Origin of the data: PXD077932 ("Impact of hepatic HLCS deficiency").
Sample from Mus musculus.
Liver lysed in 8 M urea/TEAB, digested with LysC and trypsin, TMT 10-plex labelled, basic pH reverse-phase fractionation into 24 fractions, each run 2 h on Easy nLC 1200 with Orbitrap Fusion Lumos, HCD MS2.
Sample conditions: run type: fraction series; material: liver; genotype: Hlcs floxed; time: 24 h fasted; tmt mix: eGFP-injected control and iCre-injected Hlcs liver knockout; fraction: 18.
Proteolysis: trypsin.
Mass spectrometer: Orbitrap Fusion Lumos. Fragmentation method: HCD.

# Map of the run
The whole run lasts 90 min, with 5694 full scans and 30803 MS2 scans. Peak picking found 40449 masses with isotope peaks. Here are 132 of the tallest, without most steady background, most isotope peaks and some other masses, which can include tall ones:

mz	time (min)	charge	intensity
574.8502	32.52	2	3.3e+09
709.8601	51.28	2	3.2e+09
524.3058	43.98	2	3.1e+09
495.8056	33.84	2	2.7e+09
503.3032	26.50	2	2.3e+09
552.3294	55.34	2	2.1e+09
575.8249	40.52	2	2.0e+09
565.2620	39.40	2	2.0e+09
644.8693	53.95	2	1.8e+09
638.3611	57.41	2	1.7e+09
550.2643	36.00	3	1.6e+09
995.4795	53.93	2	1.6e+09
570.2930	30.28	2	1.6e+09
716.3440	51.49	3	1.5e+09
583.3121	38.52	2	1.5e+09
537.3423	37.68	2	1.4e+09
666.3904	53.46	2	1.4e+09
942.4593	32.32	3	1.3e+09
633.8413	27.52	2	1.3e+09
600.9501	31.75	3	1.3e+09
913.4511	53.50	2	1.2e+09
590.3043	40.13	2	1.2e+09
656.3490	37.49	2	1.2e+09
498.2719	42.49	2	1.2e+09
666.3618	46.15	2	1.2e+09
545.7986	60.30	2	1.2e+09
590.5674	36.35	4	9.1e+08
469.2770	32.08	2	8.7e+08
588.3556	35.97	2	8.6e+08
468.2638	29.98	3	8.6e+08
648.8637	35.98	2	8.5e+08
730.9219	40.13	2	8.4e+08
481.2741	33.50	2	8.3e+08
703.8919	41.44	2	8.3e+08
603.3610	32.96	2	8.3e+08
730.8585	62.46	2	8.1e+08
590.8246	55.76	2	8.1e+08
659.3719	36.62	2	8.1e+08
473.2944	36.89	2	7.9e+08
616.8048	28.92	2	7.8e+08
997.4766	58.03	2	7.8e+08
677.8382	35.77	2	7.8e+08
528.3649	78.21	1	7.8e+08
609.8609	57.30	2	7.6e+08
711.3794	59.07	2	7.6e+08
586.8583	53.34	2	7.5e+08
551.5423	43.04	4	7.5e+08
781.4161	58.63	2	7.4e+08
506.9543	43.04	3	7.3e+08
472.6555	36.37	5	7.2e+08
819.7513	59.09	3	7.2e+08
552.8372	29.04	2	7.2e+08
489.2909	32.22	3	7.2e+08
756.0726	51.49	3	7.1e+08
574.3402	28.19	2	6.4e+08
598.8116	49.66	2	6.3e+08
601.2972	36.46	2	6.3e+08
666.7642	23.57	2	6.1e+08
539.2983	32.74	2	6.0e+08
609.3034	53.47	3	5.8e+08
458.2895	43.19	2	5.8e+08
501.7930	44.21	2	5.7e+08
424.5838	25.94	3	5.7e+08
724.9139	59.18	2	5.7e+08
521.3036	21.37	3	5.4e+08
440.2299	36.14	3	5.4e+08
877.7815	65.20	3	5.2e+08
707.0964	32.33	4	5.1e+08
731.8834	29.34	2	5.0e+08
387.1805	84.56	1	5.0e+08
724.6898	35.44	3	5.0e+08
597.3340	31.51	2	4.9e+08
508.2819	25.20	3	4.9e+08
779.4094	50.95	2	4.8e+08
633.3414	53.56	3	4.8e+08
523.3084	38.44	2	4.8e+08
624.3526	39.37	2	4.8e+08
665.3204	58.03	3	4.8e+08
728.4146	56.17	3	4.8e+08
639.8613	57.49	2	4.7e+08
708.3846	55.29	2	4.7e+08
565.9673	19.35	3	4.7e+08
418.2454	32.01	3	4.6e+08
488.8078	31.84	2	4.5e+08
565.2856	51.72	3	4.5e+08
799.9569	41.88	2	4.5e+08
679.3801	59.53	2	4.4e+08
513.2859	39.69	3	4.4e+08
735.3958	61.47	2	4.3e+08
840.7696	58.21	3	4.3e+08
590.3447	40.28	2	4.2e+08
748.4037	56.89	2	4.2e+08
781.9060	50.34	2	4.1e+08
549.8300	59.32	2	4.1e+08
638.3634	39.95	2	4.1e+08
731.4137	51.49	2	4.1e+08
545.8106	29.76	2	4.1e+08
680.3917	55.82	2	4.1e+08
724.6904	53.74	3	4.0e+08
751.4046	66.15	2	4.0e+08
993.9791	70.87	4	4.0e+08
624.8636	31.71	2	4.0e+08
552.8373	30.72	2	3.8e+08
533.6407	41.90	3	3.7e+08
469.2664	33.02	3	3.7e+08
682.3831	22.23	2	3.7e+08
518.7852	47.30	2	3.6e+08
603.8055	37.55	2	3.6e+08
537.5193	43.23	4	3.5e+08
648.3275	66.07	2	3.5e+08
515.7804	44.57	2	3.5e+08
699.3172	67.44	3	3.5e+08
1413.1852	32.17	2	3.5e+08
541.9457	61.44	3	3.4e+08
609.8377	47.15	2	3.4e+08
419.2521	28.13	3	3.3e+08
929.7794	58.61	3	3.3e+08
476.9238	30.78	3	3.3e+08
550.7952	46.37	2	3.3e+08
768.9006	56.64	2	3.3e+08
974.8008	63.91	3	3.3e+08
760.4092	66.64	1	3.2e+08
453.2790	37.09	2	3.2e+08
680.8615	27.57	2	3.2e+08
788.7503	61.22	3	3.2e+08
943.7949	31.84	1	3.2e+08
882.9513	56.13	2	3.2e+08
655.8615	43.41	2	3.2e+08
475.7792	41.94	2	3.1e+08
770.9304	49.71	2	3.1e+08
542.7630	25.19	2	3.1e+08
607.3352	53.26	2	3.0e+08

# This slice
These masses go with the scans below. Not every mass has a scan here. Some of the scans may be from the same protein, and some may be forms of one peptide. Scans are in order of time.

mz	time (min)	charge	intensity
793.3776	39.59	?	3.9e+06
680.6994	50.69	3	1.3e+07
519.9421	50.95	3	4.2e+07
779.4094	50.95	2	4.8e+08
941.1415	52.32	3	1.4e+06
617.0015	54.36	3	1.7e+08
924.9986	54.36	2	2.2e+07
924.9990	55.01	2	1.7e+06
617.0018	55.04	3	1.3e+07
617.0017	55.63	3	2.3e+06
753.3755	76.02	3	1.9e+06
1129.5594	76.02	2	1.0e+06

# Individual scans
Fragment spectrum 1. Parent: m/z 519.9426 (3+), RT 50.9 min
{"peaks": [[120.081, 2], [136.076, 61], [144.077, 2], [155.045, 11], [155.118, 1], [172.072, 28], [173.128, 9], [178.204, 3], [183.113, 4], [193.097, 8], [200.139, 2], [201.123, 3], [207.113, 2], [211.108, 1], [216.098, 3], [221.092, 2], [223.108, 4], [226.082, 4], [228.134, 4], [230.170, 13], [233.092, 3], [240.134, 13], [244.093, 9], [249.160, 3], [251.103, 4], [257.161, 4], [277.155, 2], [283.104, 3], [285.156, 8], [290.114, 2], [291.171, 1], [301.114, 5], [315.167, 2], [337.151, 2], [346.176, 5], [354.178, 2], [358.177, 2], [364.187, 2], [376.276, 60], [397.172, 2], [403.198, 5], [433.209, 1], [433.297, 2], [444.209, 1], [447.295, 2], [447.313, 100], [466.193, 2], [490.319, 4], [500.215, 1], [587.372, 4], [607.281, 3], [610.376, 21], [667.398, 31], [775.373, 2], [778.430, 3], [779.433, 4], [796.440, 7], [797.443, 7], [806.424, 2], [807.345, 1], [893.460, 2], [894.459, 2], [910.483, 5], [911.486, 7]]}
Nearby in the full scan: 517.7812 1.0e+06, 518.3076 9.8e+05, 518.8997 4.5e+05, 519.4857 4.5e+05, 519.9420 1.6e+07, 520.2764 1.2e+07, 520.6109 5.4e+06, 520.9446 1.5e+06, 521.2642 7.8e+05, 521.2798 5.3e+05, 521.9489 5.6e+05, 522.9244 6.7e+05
Rank 1: GNIYSLNEGYAK[TMT6plex]
Chance of being right: 0.99
Source protein: Fructose-1,6-bisphosphatase 1 (Fbp1, Q9QXD6)
Peak assignments: Y immonium at 136.076, a2+ at 144.077, b2-NH3+ at 155.045, b2+ at 172.072, int. SL-CO at 173.128, int. SL-H2O at 183.113, int. GY-CO at 193.097, int. NI-CO at 200.139, int. SL at 201.123, int. NE-CO at 216.098, int. GY at 221.092, int. YS-CO at 223.108, int. NE-H2O at 226.082, int. NI at 228.134, intact tag at 230.170, int. YS-H2O at 233.092, int. NE at 244.093, int. IY-CO at 249.160, int. YS at 251.103, a3+ at 257.161, int. IY at 277.155, int. NEG-H2O at 283.104, b3+ at 285.156, int. NEG at 301.114, int. SLN at 315.167, int. IYS-H2O at 346.176, int. IYS at 364.187, y1+ at 376.276, int. SLNE at 444.209, y2+ at 447.313, y3+ at 610.376, y4+ at 667.398, y5-H2O+ at 778.430, y5+ at 796.440, y5+ isotope at 797.443, y6-NH3+ at 893.460, y6+ at 910.483

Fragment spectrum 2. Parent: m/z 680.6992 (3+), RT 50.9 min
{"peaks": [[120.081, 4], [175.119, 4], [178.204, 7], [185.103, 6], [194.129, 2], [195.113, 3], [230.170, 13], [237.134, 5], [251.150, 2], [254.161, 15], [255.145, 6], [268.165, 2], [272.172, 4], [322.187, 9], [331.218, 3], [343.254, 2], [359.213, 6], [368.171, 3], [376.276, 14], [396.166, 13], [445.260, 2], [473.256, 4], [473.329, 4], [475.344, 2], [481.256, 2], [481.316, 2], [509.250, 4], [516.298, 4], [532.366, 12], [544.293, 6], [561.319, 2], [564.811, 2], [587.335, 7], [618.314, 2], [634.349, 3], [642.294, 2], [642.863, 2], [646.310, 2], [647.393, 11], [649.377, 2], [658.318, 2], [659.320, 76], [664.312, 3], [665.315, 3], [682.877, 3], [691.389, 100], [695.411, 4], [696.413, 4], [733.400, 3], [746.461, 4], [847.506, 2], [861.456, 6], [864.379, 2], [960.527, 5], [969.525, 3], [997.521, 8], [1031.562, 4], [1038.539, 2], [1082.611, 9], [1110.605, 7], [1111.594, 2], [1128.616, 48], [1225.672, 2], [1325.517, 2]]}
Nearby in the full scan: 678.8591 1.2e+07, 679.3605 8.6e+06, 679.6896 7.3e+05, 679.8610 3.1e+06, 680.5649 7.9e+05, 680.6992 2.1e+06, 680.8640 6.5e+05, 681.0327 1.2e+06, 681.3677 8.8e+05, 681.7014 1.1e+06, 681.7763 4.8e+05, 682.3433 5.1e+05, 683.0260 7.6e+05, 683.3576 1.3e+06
Rank 1: [TMT6plex]-ENADPRPAVQFSNLPR
Chance of being right: 0.99
Source protein: Protein DDI1 homolog 2 (Ddi2, A2ADY9)
Peak assignments: F immonium at 120.081, y1+ at 175.119, intact tag at 230.170, y2-H2O+ at 254.161, y2-NH3+ at 255.145, int. PAV at 268.165, y2+ at 272.172, a1+ at 331.218, b1+ at 359.213, a2+ at 445.260, b2+ at 473.256, a3+ at 516.298, b3+ at 544.293, y10++ at 564.811, y11-NH3++ at 634.349, b4-NH3+ at 642.294, y11++ at 642.863, int. PRPAVQ at 649.377, b4+ at 659.320, y12-NH3++ at 682.877, y12++ at 691.389, y6+ at 733.400, y7+ at 861.456, y8+ at 960.527, y9+ at 1031.562, y10-H2O+ at 1110.605, y10-NH3+ at 1111.594, y10+ at 1128.616

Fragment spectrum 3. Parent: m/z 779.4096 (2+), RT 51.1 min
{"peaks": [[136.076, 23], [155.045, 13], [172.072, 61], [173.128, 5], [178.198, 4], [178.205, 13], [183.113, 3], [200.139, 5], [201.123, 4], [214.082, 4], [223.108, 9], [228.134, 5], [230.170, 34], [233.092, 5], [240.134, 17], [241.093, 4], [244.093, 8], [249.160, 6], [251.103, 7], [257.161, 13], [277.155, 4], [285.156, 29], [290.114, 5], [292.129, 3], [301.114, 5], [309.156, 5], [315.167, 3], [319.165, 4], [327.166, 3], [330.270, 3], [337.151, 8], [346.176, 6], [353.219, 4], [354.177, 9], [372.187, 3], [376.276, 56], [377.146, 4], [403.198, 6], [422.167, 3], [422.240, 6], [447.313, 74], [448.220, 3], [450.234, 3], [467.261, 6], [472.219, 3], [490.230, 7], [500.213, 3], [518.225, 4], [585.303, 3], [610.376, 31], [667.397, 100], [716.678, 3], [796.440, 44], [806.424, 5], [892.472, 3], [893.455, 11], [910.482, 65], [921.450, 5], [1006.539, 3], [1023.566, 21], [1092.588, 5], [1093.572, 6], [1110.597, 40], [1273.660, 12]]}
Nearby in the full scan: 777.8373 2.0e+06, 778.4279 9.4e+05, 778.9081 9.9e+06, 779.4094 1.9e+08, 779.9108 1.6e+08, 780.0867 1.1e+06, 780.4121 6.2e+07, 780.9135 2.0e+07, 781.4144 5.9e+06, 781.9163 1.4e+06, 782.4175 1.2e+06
Same neutral mass as scan 1, at another charge and at about the same time. Recurring here: scan 1's b2+, b3+, y1+, y2+, y3+, y4+, y5+ and y6+.
Rank 1: GNIYSLNEGYAK[TMT6plex]
Chance of being right: 0.99
Source protein: Fructose-1,6-bisphosphatase 1 (Fbp1, Q9QXD6)
Peak assignments: Y immonium at 136.076, b2-NH3+ at 155.045, b2+ at 172.072, int. SL-CO at 173.128, int. SL-H2O at 183.113, int. NI-CO at 200.139, int. SL at 201.123, int. YS-CO at 223.108, int. NI at 228.134, intact tag at 230.170, int. YS-H2O at 233.092, int. NE at 244.093, int. IY-CO at 249.160, int. YS at 251.103, a3+ at 257.161, int. IY at 277.155, b3+ at 285.156, int. GYA at 292.129, int. NEG at 301.114, int. SLN at 315.167, y1+ at 376.276, y2+ at 447.313, b4+ at 448.220, b5-NH3+ at 518.225, y3+ at 610.376, y4+ at 667.397, y5+ at 796.440, y6-H2O+ at 892.472, y6-NH3+ at 893.455, y6+ at 910.482, y7-NH3+ at 1006.539, y7+ at 1023.566, y8-H2O+ at 1092.588, y8-NH3+ at 1093.572, y8+ at 1110.597, y9+ at 1273.660

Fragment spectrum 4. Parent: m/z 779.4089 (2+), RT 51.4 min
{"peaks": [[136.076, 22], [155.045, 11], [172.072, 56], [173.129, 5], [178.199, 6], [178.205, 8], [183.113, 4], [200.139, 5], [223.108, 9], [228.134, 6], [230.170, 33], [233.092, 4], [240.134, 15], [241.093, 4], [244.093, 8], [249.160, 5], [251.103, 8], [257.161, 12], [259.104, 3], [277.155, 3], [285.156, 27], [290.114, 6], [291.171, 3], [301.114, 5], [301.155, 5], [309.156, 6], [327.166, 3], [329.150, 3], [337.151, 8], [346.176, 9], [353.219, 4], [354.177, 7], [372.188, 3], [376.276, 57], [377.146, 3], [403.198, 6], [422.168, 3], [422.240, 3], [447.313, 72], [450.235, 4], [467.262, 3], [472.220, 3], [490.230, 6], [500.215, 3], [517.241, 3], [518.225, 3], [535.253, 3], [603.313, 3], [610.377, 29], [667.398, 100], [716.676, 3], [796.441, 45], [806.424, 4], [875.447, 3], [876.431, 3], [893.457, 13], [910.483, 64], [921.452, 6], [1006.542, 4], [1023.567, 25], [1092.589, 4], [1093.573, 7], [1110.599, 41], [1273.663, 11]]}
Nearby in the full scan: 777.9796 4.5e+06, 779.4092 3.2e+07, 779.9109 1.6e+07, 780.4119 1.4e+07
The same precursor as scan 3 and at about the same time. Shared peaks include that scan's y2+, y3+, y4+, y5+, y6+, y7+, y8+ and y9+.
Rank 1: GNIYSLNEGYAK[TMT6plex]
Chance of being right: 0.99
Source protein: Fructose-1,6-bisphosphatase 1 (Fbp1, Q9QXD6)
Peak assignments: Y immonium at 136.076, b2-NH3+ at 155.045, b2+ at 172.072, int. NI-CO at 200.139, int. YS-CO at 223.108, int. NI at 228.134, intact tag at 230.170, int. YS-H2O at 233.092, int. NE at 244.093, int. IY-CO at 249.160, int. YS at 251.103, a3+ at 257.161, int. IY at 277.155, b3+ at 285.156, int. NEG at 301.114, y1+ at 376.276, y2+ at 447.313, b5-H2O+ at 517.241, b5-NH3+ at 518.225, b5+ at 535.253, y3+ at 610.377, y4+ at 667.398, y5+ at 796.441, y6-NH3+ at 893.457, y6+ at 910.483, y7-NH3+ at 1006.542, y7+ at 1023.567, y8-H2O+ at 1092.589, y8-NH3+ at 1093.573, y8+ at 1110.599, y9+ at 1273.663

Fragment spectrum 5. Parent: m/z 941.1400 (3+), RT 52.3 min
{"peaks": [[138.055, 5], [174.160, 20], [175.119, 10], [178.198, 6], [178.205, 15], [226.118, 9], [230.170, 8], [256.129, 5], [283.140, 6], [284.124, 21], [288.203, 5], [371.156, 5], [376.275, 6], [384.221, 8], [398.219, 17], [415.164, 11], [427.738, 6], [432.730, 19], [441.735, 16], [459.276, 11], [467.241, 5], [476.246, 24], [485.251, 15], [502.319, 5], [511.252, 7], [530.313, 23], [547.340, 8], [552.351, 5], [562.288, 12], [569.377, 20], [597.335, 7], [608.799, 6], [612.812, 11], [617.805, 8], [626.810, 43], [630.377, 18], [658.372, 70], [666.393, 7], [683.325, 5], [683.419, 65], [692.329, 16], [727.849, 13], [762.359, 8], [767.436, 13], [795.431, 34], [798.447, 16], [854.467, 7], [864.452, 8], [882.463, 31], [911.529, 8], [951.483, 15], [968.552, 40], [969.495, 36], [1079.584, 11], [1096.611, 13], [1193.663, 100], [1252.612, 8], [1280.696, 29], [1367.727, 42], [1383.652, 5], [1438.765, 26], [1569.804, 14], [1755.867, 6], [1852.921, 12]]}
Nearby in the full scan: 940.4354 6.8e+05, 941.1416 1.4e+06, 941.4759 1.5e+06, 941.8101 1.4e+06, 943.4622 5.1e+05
Rank 1: [TMT6plex]-TQAQHSSPGEMASSPQGLDNPALLR
Chance of being right: 0.99
Source protein: Protein DDI1 homolog 2 (Ddi2, A2ADY9)
Peak assignments: y1+ at 175.119, int. PQ at 226.118, intact tag at 230.170, int. PQG at 283.140, int. PGE at 284.124, y2+ at 288.203, int. SPGE at 371.156, b5++ at 398.219, int. PGEM at 415.164, b6-H2O++ at 432.730, b6++ at 441.735, b2+ at 459.276, b7-H2O++ at 476.246, b7++ at 485.251, a3+ at 502.319, int. PQGLD at 511.252, b3+ at 530.313, y5-NH3+ at 552.351, b9++ at 562.288, y5+ at 569.377, y11++ at 597.335, b10-H2O++ at 617.805, b10++ at 626.810, a4+ at 630.377, b4+ at 658.372, y6-NH3+ at 666.393, b11-H2O++ at 683.325, y6+ at 683.419, b11++ at 692.329, b12++ at 727.849, b13-H2O++ at 762.359, a5+ at 767.436, b5+ at 795.431, y7+ at 798.447, a6+ at 854.467, b6-H2O+ at 864.452, b6+ at 882.463, y8+ at 911.529, b7-H2O+ at 951.483, y9+ at 968.552, b7+ at 969.495, y10-NH3+ at 1079.584, y10+ at 1096.611, y11+ at 1193.663, b10+ at 1252.612, y12+ at 1280.696, y13+ at 1367.727, b11+ at 1383.652, y14+ at 1438.765, y15+ at 1569.804, y17+ at 1755.867, y18+ at 1852.921

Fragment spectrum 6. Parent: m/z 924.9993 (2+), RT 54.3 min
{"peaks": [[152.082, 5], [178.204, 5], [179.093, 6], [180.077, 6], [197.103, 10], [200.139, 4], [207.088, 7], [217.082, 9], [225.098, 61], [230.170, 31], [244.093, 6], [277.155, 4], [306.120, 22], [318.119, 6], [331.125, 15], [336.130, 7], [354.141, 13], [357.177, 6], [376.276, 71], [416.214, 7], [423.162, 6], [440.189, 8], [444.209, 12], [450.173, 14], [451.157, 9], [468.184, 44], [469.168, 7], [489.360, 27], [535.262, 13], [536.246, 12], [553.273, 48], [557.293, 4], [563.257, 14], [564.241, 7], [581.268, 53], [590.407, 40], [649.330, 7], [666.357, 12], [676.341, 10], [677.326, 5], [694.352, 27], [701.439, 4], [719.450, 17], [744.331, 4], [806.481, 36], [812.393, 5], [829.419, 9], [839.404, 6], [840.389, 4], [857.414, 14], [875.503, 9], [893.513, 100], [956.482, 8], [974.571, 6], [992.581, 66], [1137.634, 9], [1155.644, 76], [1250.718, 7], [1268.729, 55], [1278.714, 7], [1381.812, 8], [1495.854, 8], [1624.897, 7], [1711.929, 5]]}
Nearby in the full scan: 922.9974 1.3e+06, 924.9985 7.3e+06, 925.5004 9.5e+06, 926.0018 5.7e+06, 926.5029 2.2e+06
Rank 1: HSENILYVSSETIK[TMT6plex]
Chance of being right: 0.99
Source protein: Glycine N-acyltransferase (Glyat, Q91XE0)
Peak assignments: a2+ at 197.103, b2-H2O+ at 207.088, int. SE at 217.082, b2+ at 225.098, intact tag at 230.170, int. EN at 244.093, int. LY at 277.155, int. SEN at 331.125, b3-H2O+ at 336.130, b3+ at 354.141, int. ENI at 357.177, y1+ at 376.276, a4+ at 440.189, int. SENI at 444.209, b4-H2O+ at 450.173, b4-NH3+ at 451.157, b4+ at 468.184, y2+ at 489.360, a5+ at 553.273, b5-H2O+ at 563.257, b5-NH3+ at 564.241, b5+ at 581.268, y3+ at 590.407, a6+ at 666.357, b6-H2O+ at 676.341, b6-NH3+ at 677.326, b6+ at 694.352, y4-H2O+ at 701.439, y4+ at 719.450, y5+ at 806.481, a7+ at 829.419, b7-H2O+ at 839.404, b7-NH3+ at 840.389, b7+ at 857.414, y6-H2O+ at 875.503, y6+ at 893.513, b8+ at 956.482, y7-H2O+ at 974.571, y7+ at 992.581, y8-H2O+ at 1137.634, y8+ at 1155.644, y9-H2O+ at 1250.718, y9+ at 1268.729, y10+ at 1381.812, y11+ at 1495.854, y12+ at 1624.897, y13+ at 1711.929

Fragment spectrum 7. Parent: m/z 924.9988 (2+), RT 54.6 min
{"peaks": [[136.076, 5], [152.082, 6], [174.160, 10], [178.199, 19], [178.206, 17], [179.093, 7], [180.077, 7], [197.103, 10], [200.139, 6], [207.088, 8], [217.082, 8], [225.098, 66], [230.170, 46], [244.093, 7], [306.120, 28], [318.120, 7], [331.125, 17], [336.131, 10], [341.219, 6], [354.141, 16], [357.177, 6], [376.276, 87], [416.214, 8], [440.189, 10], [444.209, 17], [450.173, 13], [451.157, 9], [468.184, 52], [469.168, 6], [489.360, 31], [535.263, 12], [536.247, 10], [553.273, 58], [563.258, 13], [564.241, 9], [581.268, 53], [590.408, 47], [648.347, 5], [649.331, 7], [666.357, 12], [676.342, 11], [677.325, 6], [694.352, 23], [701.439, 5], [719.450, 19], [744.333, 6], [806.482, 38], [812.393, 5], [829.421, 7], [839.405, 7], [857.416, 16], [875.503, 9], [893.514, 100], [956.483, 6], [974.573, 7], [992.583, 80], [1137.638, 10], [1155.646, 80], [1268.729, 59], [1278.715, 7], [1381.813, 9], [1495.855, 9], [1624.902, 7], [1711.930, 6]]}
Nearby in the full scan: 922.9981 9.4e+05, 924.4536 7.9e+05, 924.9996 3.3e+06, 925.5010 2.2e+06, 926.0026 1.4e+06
Same precursor as scan 6 and at about the same time. Shared peaks include scan 6's y6+, y7+, y8+, y9+, y10+, y11+, y12+ and y13+.
Rank 1: HSENILYVSSETIK[TMT6plex]
Chance of being right: 0.99
Source protein: Glycine N-acyltransferase (Glyat, Q91XE0)
Peak assignments: Y immonium at 136.076, a2+ at 197.103, b2-H2O+ at 207.088, int. SE at 217.082, b2+ at 225.098, intact tag at 230.170, int. EN at 244.093, int. SEN at 331.125, b3-H2O+ at 336.131, int. NIL at 341.219, b3+ at 354.141, int. ENI at 357.177, y1+ at 376.276, a4+ at 440.189, int. SENI at 444.209, b4-H2O+ at 450.173, b4-NH3+ at 451.157, b4+ at 468.184, y2+ at 489.360, a5+ at 553.273, b5-H2O+ at 563.258, b5-NH3+ at 564.241, b5+ at 581.268, y3+ at 590.408, a6+ at 666.357, b6-H2O+ at 676.342, b6-NH3+ at 677.325, b6+ at 694.352, y4-H2O+ at 701.439, y4+ at 719.450, y5+ at 806.482, a7+ at 829.421, b7-H2O+ at 839.405, b7+ at 857.416, y6-H2O+ at 875.503, y6+ at 893.514, b8+ at 956.483, y7-H2O+ at 974.573, y7+ at 992.583, y8-H2O+ at 1137.638, y8+ at 1155.646, y9+ at 1268.729, y10+ at 1381.813, y11+ at 1495.855, y12+ at 1624.902, y13+ at 1711.930

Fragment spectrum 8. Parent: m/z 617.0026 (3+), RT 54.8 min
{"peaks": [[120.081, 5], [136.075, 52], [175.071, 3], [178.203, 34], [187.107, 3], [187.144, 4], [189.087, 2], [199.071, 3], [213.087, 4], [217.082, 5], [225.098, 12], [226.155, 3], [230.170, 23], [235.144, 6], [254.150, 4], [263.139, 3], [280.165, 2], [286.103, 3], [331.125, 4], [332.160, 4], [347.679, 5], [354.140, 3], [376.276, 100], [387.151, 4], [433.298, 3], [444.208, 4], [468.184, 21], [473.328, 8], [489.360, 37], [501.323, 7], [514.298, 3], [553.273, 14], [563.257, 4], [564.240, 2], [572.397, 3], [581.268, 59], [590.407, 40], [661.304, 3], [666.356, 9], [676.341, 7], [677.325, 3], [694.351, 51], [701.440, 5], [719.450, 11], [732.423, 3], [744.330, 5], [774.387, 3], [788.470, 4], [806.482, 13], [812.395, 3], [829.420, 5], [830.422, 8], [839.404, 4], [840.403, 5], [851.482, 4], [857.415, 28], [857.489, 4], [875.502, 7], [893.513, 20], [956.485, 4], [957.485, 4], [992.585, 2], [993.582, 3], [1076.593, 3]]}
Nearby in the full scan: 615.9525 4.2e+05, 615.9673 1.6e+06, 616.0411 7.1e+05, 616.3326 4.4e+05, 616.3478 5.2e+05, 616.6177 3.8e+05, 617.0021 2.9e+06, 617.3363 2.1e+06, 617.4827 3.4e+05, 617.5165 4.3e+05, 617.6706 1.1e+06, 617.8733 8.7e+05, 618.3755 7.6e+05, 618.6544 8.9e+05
Same neutral mass as scan 6, in a different charge state. The peaks in common include that scan's b8+, y1+, y2+, y3+, y4+, y5+, y6+ and y7+.
Rank 1: HSENILYVSSETIK[TMT6plex]
Chance of being right: 0.99
Source protein: Glycine N-acyltransferase (Glyat, Q91XE0)
Peak assignments: Y immonium at 136.075, int. SS at 175.071, int. VS at 187.107, int. SE-CO at 189.087, int. SE-H2O at 199.071, int. SE at 217.082, b2+ at 225.098, intact tag at 230.170, int. YV-CO at 235.144, int. YV at 263.139, int. SEN at 331.125, b6++ at 347.679, b3+ at 354.140, y1+ at 376.276, int. SENI at 444.208, b4+ at 468.184, y2+ at 489.360, a5+ at 553.273, b5-H2O+ at 563.257, b5-NH3+ at 564.240, y3-H2O+ at 572.397, b5+ at 581.268, y3+ at 590.407, a6+ at 666.356, b6-H2O+ at 676.341, b6-NH3+ at 677.325, b6+ at 694.351, y4-H2O+ at 701.440, y4+ at 719.450, y5-H2O+ at 788.470, y5+ at 806.482, a7+ at 829.420, b7-H2O+ at 839.404, b7+ at 857.415, y6-H2O+ at 875.502, y6+ at 893.513, b8+ at 956.485, b8+ isotope at 957.485, y7+ at 992.585

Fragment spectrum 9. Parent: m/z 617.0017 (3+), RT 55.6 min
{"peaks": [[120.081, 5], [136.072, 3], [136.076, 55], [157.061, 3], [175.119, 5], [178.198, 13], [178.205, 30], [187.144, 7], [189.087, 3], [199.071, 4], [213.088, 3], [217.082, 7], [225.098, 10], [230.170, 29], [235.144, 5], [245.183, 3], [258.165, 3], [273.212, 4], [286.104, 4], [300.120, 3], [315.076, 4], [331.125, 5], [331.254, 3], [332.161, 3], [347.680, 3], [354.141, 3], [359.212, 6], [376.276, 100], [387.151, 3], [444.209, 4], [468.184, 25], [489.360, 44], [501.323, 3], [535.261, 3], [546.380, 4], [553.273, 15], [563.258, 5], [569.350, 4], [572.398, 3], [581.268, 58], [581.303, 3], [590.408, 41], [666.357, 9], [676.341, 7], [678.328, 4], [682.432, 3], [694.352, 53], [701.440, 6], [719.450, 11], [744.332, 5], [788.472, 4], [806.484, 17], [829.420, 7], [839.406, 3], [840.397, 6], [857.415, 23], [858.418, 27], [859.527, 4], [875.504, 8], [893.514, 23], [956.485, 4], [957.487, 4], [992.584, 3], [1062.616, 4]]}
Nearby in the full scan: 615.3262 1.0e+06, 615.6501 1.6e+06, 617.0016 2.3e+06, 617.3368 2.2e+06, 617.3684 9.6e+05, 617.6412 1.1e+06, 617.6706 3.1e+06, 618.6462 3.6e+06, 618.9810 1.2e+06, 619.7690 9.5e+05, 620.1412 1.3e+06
Same neutral mass as scan 7, at another charge. Shared peaks include that scan's b8+, y1+, y2+, y3+, y4+, y5+, y6+ and y7+.
Rank 1: HSENILYVSSETIK[TMT6plex]
Chance of being right: 0.99
Source protein: Glycine N-acyltransferase (Glyat, Q91XE0)
Peak assignments: Y immonium at 136.076, int. SE-CO at 189.087, int. SE-H2O at 199.071, int. SE at 217.082, b2+ at 225.098, intact tag at 230.170, y2++ at 245.183, int. SEN at 331.125, b6++ at 347.680, b3+ at 354.141, y1+ at 376.276, int. SENI at 444.209, b4+ at 468.184, y2+ at 489.360, a5+ at 553.273, b5-H2O+ at 563.258, y3-H2O+ at 572.398, b5+ at 581.268, y3+ at 590.408, a6+ at 666.357, b6-H2O+ at 676.341, b6+ at 694.352, y4-H2O+ at 701.440, y4+ at 719.450, y5-H2O+ at 788.472, y5+ at 806.484, a7+ at 829.420, b7-H2O+ at 839.406, b7-NH3+ at 840.397, b7+ at 857.415, y6-H2O+ at 875.504, y6+ at 893.514, b8+ at 956.485, b8+ isotope at 957.487, y7+ at 992.584

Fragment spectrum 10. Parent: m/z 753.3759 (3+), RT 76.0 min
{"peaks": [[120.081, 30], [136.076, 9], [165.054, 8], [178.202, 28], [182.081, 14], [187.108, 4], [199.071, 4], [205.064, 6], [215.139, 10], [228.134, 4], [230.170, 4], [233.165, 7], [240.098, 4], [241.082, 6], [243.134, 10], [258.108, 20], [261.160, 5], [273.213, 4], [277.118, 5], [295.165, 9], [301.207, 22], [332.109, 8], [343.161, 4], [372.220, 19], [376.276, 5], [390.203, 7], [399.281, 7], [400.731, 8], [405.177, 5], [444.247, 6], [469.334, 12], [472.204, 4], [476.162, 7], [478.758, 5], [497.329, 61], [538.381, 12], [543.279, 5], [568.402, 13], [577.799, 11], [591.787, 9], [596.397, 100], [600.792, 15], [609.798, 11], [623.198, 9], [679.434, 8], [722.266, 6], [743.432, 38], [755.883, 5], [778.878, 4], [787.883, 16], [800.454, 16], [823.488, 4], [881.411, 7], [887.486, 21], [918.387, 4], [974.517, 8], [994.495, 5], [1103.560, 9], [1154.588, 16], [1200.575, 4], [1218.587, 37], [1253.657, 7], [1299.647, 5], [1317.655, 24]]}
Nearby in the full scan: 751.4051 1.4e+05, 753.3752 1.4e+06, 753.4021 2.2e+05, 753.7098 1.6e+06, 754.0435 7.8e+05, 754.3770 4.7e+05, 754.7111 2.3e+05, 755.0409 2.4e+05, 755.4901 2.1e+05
Rank 1: [TMT6plex]-APVVM[Oxidation]GSSEDVQEFLEIY
Chance of being right: 0.99
Source protein: Fructose-1,6-bisphosphatase 1 (Fbp1, Q9QXD6)
Peak assignments: F immonium at 120.081, Y immonium at 136.076, y1+ at 182.081, int. M[Oxidation]G at 205.064, int. LE-CO at 215.139, int. VQ at 228.134, intact tag at 230.170, int. FL-CO at 233.165, int. QE-H2O at 240.098, int. LE at 243.134, int. QE at 258.108, int. FL at 261.160, a1+ at 273.213, int. EF at 277.118, y2+ at 295.165, b1+ at 301.207, int. SED at 332.109, int. DVQ at 343.161, int. EFL at 390.203, int. QEF at 405.177, a3+ at 469.334, int. EDVQ at 472.204, b3+ at 497.329, a4+ at 568.402, b4+ at 596.397, b5-CH4SO+ at 679.434, b5+ at 743.432, b6+ at 800.454, b7-CH4SO+ at 823.488, b7+ at 887.486, b8+ at 974.517, b9+ at 1103.560, b10-CH4SO+ at 1154.588, b10-H2O+ at 1200.575, b10+ at 1218.587, b11-CH4SO+ at 1253.657, b11-H2O+ at 1299.647, b11+ at 1317.655

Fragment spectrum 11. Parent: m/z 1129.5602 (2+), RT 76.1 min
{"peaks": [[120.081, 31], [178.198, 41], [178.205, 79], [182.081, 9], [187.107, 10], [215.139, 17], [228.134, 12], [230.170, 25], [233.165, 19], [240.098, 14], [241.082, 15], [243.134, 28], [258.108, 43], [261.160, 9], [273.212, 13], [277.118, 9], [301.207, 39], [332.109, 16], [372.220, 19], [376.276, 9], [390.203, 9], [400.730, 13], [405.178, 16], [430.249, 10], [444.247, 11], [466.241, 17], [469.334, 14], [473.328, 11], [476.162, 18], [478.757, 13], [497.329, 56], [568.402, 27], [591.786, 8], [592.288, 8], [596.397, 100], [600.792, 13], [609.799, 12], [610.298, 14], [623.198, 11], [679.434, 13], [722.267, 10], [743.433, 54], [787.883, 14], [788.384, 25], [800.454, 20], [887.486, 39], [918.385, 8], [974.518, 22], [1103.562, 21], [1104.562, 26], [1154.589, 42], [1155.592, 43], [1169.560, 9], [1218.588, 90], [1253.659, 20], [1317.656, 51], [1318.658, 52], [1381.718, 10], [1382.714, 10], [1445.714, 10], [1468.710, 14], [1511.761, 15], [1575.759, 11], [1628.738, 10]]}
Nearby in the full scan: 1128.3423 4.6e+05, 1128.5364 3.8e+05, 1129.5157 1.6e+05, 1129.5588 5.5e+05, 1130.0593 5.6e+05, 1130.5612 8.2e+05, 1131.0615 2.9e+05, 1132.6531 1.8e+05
Same neutral mass as scan 10, at another charge and at about the same time. The peaks in common include scan 10's b5+, b6+, b7+, b8+, b9+, b10+, b11+ and y1+.
Rank 1: [TMT6plex]-APVVM[Oxidation]GSSEDVQEFLEIY
Chance of being right: 0.99
Source protein: Fructose-1,6-bisphosphatase 1 (Fbp1, Q9QXD6)
Peak assignments: F immonium at 120.081, y1+ at 182.081, intact tag at 230.170, a1+ at 273.212, b1+ at 301.207, int. SED at 332.109, int. EFL at 390.203, int. QEF at 405.178, a3+ at 469.334, b3+ at 497.329, a4+ at 568.402, b4+ at 596.397, b5-CH4SO+ at 679.434, b5+ at 743.433, b6+ at 800.454, b7+ at 887.486, b8+ at 974.518, b9+ at 1103.562, b9+ isotope at 1104.562, b10-CH4SO+ at 1154.589, b10-CH4SO+ isotope at 1155.592, b10+ at 1218.588, b11-CH4SO+ at 1253.659, b11+ at 1317.656, b11+ isotope at 1318.658, b12-CH4SO+ at 1381.718, b12-CH4SO+ isotope at 1382.714, b12+ at 1445.714

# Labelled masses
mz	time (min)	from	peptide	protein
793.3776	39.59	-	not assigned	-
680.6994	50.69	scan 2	[TMT6plex]-ENADPRPAVQFSNLPR	Ddi2
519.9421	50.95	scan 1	GNIYSLNEGYAK[TMT6plex]	Fbp1
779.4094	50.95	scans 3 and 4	GNIYSLNEGYAK[TMT6plex]	Fbp1
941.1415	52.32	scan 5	[TMT6plex]-TQAQHSSPGEMASSPQGLDNPALLR	Ddi2
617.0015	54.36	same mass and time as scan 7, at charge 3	HSENILYVSSETIK[TMT6plex]	Glyat
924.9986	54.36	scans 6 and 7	HSENILYVSSETIK[TMT6plex]	Glyat
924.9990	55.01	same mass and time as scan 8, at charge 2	HSENILYVSSETIK[TMT6plex]	Glyat
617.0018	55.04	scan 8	HSENILYVSSETIK[TMT6plex]	Glyat
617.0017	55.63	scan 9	HSENILYVSSETIK[TMT6plex]	Glyat
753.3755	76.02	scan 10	[TMT6plex]-APVVM[Oxidation]GSSEDVQEFLEIY	Fbp1
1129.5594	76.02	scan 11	[TMT6plex]-APVVM[Oxidation]GSSEDVQEFLEIY	Fbp1

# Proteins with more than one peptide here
- Scans 1, 3, 4, 10 and 11: 2 peptides of Fructose-1,6-bisphosphatase 1 (Fbp1, Q9QXD6). These scans cover residues 207-218 and 315-332 of its 338 residues.
- Scans 2 and 5: 2 peptides of Protein DDI1 homolog 2 (Ddi2, A2ADY9). These scans cover residues 78-93 and 115-139 of its 399 residues.